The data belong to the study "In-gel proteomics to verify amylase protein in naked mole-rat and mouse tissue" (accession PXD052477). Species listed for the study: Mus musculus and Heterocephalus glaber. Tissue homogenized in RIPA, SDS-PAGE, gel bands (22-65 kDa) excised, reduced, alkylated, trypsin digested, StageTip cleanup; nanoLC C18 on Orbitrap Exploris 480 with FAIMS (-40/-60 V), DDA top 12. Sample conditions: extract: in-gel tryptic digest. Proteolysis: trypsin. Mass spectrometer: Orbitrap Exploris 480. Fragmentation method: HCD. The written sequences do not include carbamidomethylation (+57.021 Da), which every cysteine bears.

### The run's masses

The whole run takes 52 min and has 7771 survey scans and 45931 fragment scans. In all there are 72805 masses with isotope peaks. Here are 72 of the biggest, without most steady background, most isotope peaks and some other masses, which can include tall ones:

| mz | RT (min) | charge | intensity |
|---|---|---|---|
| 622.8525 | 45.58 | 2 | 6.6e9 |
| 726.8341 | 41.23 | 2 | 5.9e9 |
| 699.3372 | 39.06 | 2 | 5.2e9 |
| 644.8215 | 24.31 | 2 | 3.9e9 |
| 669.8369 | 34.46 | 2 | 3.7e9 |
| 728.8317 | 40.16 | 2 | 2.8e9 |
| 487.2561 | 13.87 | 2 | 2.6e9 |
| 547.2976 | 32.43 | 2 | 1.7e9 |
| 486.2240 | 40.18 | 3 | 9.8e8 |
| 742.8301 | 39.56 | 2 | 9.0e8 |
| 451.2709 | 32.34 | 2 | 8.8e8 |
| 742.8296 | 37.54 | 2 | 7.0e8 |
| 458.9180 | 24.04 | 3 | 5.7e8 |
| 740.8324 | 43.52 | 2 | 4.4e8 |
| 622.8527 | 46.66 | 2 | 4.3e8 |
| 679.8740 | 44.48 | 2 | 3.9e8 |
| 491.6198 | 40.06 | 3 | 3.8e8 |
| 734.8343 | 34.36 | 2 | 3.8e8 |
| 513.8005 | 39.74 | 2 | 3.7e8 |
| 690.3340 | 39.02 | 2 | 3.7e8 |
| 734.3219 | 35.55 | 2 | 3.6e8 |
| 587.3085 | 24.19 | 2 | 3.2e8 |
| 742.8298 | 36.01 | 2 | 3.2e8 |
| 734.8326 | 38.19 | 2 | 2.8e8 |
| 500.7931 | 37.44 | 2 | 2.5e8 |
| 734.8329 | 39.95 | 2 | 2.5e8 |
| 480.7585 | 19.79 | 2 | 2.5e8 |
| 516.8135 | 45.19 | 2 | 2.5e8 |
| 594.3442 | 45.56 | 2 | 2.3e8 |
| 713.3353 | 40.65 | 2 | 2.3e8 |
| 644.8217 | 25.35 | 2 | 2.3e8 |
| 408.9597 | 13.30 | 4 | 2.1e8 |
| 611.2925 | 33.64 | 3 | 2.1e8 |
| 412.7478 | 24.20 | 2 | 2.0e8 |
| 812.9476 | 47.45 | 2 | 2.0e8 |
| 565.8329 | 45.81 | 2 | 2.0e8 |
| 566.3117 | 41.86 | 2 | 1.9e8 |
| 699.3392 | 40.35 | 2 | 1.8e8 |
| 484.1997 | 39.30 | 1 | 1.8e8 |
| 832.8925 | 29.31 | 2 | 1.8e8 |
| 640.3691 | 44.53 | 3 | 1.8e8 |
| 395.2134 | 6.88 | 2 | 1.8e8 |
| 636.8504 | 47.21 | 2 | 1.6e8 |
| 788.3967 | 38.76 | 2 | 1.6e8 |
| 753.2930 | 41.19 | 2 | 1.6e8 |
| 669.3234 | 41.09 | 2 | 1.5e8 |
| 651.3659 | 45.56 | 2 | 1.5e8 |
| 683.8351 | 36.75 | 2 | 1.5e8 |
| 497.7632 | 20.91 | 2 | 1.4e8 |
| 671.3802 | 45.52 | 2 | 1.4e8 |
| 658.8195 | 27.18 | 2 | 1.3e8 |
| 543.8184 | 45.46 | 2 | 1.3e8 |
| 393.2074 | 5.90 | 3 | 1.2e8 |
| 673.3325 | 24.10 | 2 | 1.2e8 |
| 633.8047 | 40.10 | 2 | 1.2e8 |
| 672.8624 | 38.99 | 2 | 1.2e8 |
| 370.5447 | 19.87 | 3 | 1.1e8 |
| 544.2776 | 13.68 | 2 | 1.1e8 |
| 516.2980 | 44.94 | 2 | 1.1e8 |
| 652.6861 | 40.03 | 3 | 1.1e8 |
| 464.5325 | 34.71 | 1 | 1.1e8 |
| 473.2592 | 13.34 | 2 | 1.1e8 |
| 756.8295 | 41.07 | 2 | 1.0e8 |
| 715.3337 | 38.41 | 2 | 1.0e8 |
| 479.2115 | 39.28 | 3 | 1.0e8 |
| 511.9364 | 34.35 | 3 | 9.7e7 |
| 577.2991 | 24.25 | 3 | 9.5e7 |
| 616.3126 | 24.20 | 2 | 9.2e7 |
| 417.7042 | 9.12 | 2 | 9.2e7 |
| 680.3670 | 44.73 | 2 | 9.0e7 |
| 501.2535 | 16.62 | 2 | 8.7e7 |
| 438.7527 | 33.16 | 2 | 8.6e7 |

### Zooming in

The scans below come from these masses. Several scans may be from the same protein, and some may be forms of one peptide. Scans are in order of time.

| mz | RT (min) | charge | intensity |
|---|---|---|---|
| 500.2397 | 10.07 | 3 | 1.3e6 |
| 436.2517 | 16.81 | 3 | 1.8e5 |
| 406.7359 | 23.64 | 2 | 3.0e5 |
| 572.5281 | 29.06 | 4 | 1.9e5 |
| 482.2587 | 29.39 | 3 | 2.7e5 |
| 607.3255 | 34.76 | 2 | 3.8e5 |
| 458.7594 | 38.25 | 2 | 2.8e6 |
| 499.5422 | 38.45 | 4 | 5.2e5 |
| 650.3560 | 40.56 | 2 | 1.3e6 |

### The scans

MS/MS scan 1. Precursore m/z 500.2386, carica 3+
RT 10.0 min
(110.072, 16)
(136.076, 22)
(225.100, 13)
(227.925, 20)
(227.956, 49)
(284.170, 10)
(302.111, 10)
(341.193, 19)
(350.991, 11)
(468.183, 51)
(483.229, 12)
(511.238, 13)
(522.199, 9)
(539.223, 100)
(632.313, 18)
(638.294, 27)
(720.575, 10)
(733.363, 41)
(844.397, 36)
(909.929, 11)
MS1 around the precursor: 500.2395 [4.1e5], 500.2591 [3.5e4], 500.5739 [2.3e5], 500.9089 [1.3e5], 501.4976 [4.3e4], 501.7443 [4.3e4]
Interpreted peaks:
m/z 284.170: y(2)+ +HK
m/z 341.193: y(3)+ +G
m/z 632.313: y(5)+ +YQ
m/z 733.363: y(6)+ +T
m/z 225.100: b(2)+ +SH
m/z 468.183: b(4)+ +DQ
m/z 539.223: b(5)+ +A
m/z 638.294: b(6)+ +V
m/z 844.397: y(7)-NH3+
m/z 522.199: b(5)-NH3+
m/z 110.072: imm. H
m/z 136.076: imm. Y
Top hit: SHDQAVQTYQGHK
Certainty: very strong
Not ruled out: none

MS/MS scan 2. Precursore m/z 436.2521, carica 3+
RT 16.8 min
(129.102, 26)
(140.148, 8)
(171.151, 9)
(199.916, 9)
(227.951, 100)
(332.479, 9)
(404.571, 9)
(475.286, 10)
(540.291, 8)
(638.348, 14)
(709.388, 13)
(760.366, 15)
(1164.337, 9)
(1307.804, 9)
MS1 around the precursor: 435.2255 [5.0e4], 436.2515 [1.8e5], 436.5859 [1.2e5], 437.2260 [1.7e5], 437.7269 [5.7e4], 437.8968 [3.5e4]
Interpreted peaks:
m/z 475.286: y(4)+
m/z 638.348: y(5)+ +Y
m/z 709.388: y(6)+ +A
m/z 540.291: y(10)++
m/z 129.102: y(1)-H2O+
Top hit: KVVGDVAYKEAK
Certainty: strong
Not ruled out: none

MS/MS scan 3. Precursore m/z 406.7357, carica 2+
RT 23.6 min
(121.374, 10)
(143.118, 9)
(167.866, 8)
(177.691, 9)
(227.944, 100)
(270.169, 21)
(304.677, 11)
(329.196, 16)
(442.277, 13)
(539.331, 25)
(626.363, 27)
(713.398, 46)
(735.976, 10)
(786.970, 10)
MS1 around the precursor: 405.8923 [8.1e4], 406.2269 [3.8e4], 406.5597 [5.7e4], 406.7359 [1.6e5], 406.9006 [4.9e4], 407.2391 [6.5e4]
Interpreted peaks:
m/z 329.196: y(3)+ +GPR
m/z 442.277: y(4)+ +L
m/z 539.331: y(5)+ +P
m/z 270.169: y(5)++
m/z 626.363: y(6)+ +S
m/z 713.398: y(7)+ +S
m/z 304.677: y(6)-H2O++
Top hit: VSSPLGPR
Certainty: very strong
Not ruled out: none

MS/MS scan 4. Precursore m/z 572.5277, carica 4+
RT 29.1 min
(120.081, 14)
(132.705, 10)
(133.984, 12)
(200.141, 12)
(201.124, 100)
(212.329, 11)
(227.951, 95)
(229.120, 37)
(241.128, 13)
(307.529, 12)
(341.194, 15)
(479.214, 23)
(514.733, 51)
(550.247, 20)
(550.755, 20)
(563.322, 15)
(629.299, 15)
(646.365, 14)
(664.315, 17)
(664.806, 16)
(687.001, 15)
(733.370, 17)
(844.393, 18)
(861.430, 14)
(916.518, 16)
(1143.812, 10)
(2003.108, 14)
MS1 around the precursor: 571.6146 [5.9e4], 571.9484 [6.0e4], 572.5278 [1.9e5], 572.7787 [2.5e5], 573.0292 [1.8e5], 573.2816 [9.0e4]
Interpreted peaks:
m/z 341.194: y(3)+ +GHK
m/z 733.370: y(6)+ +TYQ
m/z 861.430: y(7)+ +Q
m/z 687.001: y(18)+++
m/z 229.120: b(2)+ +DL
m/z 664.315: b(12)++
m/z 844.393: y(7)-NH3+
m/z 629.299: y(11)-NH3++
m/z 201.124: a(2)+
m/z 120.081: imm. F
Top hit: DLAAFDRSHDQAVQTYQGHK
Certainty: strong
Not ruled out: none

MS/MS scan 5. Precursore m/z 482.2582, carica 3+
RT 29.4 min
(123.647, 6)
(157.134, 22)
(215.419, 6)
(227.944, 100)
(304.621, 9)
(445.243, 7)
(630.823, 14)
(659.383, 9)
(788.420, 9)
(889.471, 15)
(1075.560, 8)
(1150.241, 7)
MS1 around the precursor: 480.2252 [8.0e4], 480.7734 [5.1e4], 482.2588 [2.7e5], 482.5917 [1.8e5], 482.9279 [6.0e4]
Interpreted peaks:
m/z 659.383: y(5)+
m/z 788.420: y(6)+ +E
m/z 889.471: y(7)+ +T
m/z 445.243: y(7)++
m/z 1075.560: y(8)+ +W
m/z 630.823: y(10)++ +GQ
m/z 157.134: a(2)+
Top hit: ALGQWTEEKVQR
Certainty: strong
Not ruled out: none

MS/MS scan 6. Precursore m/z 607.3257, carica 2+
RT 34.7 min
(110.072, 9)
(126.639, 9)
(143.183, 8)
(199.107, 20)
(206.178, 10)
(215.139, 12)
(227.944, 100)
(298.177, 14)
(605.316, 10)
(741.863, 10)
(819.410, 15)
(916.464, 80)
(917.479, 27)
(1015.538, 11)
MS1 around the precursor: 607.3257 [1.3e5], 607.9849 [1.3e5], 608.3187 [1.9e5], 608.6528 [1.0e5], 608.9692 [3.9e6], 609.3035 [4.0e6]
Interpreted peaks:
m/z 819.410: y(7)+
m/z 916.464: y(8)+ +P
m/z 1015.538: y(9)+ +V
m/z 199.107: b(2)+ +TP
m/z 298.177: b(3)+ +V
Top hit: TPVPSDIEISR
Certainty: strong
Not ruled out: none

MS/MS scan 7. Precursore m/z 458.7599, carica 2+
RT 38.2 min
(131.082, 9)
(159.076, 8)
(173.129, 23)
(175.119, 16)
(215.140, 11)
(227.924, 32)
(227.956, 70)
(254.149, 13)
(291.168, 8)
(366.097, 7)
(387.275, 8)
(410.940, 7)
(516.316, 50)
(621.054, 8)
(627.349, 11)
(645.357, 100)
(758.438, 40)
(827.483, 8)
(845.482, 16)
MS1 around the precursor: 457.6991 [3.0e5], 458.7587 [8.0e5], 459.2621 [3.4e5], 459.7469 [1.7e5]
Interpreted peaks:
m/z 175.119: y(1)+ +R
m/z 387.275: y(3)+ +LV
m/z 516.316: y(4)+ +E
m/z 645.357: y(5)+ +E
m/z 758.438: y(6)+ +L
m/z 845.482: y(7)+ +S
m/z 159.076: b(2)+ +AS
m/z 627.349: y(5)-H2O+
m/z 254.149: b(3)-H2O+
m/z 131.082: a(2)+
Top hit: ASLEELVR
Certainty: very strong
Not ruled out: none

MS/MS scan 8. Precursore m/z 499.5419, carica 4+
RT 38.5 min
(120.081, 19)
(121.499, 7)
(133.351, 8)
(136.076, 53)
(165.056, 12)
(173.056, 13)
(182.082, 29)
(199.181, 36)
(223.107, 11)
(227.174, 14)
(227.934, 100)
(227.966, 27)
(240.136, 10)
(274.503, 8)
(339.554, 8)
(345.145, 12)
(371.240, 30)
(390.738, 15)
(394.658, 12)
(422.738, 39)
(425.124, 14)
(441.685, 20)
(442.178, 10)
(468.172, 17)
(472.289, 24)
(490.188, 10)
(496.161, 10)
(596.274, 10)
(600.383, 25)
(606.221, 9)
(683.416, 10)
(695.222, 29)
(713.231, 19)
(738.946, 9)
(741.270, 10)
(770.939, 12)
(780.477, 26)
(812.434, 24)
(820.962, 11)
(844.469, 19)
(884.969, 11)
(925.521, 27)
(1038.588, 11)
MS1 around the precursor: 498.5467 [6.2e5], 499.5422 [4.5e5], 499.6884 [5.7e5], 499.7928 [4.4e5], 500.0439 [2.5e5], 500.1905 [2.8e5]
Interpreted peaks:
m/z 371.240: y(3)+ +PVR
m/z 472.289: y(4)+ +T
m/z 600.383: y(5)+ +K
m/z 844.469: y(7)+ +PM[+15.9949]
m/z 422.738: y(7)++
m/z 770.939: y(13)++
m/z 227.174: b(2)+ +LL
m/z 1038.588: b(9)+
m/z 683.416: y(6)-CH4SO+
m/z 780.477: y(7)-CH4SO+
m/z 390.738: y(7)-CH4SO++
m/z 199.181: a(2)+
Top hit: LLEVDNRVVLPM[+15.9949]KTPVR
Certainty: strong
Not ruled out: none

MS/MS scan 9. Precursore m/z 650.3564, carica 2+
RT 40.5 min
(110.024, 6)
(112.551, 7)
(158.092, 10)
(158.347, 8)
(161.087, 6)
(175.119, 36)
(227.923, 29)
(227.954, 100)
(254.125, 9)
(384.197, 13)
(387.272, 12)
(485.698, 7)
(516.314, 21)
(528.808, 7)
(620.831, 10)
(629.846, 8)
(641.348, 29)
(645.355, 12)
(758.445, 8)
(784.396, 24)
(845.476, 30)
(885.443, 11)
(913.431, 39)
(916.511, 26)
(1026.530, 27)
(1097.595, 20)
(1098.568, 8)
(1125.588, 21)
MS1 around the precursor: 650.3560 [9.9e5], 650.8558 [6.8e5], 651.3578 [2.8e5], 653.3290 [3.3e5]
Against scan 7, this peptide measures about 383.19 Da heavier. Shared peaks include scan 7's y(1)+, y(3)+, y(4)+, y(5)+, y(6)+ and y(7)+.
Interpreted peaks:
m/z 175.119: y(1)+ +R
m/z 387.272: y(3)+ +LV
m/z 516.314: y(4)+ +E
m/z 645.355: y(5)+ +E
m/z 758.445: y(6)+ +L
m/z 845.476: y(7)+ +S
m/z 916.511: y(8)+ +A
m/z 384.197: b(3)+ +[+42.0106]-ANR
m/z 784.396: b(7)+
m/z 913.431: b(8)+ +E
m/z 1026.530: b(9)+ +L
m/z 1125.588: b(10)+ +V
m/z 158.092: y(1)-NH3+
m/z 885.443: a(8)+
m/z 1097.595: a(10)+
m/z 641.348: p-H2O++
Top hit: [+42.0106]-ANRASLEELVR
Certainty: very strong
Not ruled out: none

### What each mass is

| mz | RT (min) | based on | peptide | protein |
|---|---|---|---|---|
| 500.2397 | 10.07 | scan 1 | SHDQAVQTYQGHK | LTA4H |
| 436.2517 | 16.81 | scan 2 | KVVGDVAYKEAK | MTHFD1 |
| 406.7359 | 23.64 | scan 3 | VSSPLGPR | Myomesin-3 (G5BHX6) |
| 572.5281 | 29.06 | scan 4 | DLAAFDRSHDQAVQTYQGHK | LTA4H |
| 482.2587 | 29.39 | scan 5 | ALGQWTEEKVQR | Myomesin-3 (G5BHX6) |
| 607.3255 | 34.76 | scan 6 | TPVPSDIEISR | MTHFD1 |
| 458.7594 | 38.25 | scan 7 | ASLEELVR | Histidine--tRNA ligase, cytoplasmic (G5AR53) |
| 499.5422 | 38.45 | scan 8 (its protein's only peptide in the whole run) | LLEVDNRVVLPM[+15.9949]KTPVR | COX2 (rests on one peptide) |
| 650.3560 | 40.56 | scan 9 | [+42.0106]-ANRASLEELVR | Histidine--tRNA ligase, cytoplasmic (G5AR53) |

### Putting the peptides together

- Scans 1 and 4: 2 peptides of Leukotriene A(4) hydrolase (LTA4H, G5C0S8, Heterocephalus glaber). These scans cover residues 574-593 of its 611 residues.
- Scans 2 and 6: 2 peptides of C-1-tetrahydrofolate synthase, cytoplasmic (MTHFD1, A0A0P6K8T9, Heterocephalus glaber). These scans cover residues 251-262 and 314-324 of its 935 residues.
- Scans 3 and 5: 2 peptides of Myomesin-3 (GW7_07486, G5BHX6, Heterocephalus glaber). These scans cover residues 131-142 and 349-356 of its 1460 residues.
- Scans 7 and 9: 2 peptides of Histidine--tRNA ligase, cytoplasmic (GW7_12535, G5AR53, Heterocephalus glaber). These scans cover residues 2-12 of its 561 residues.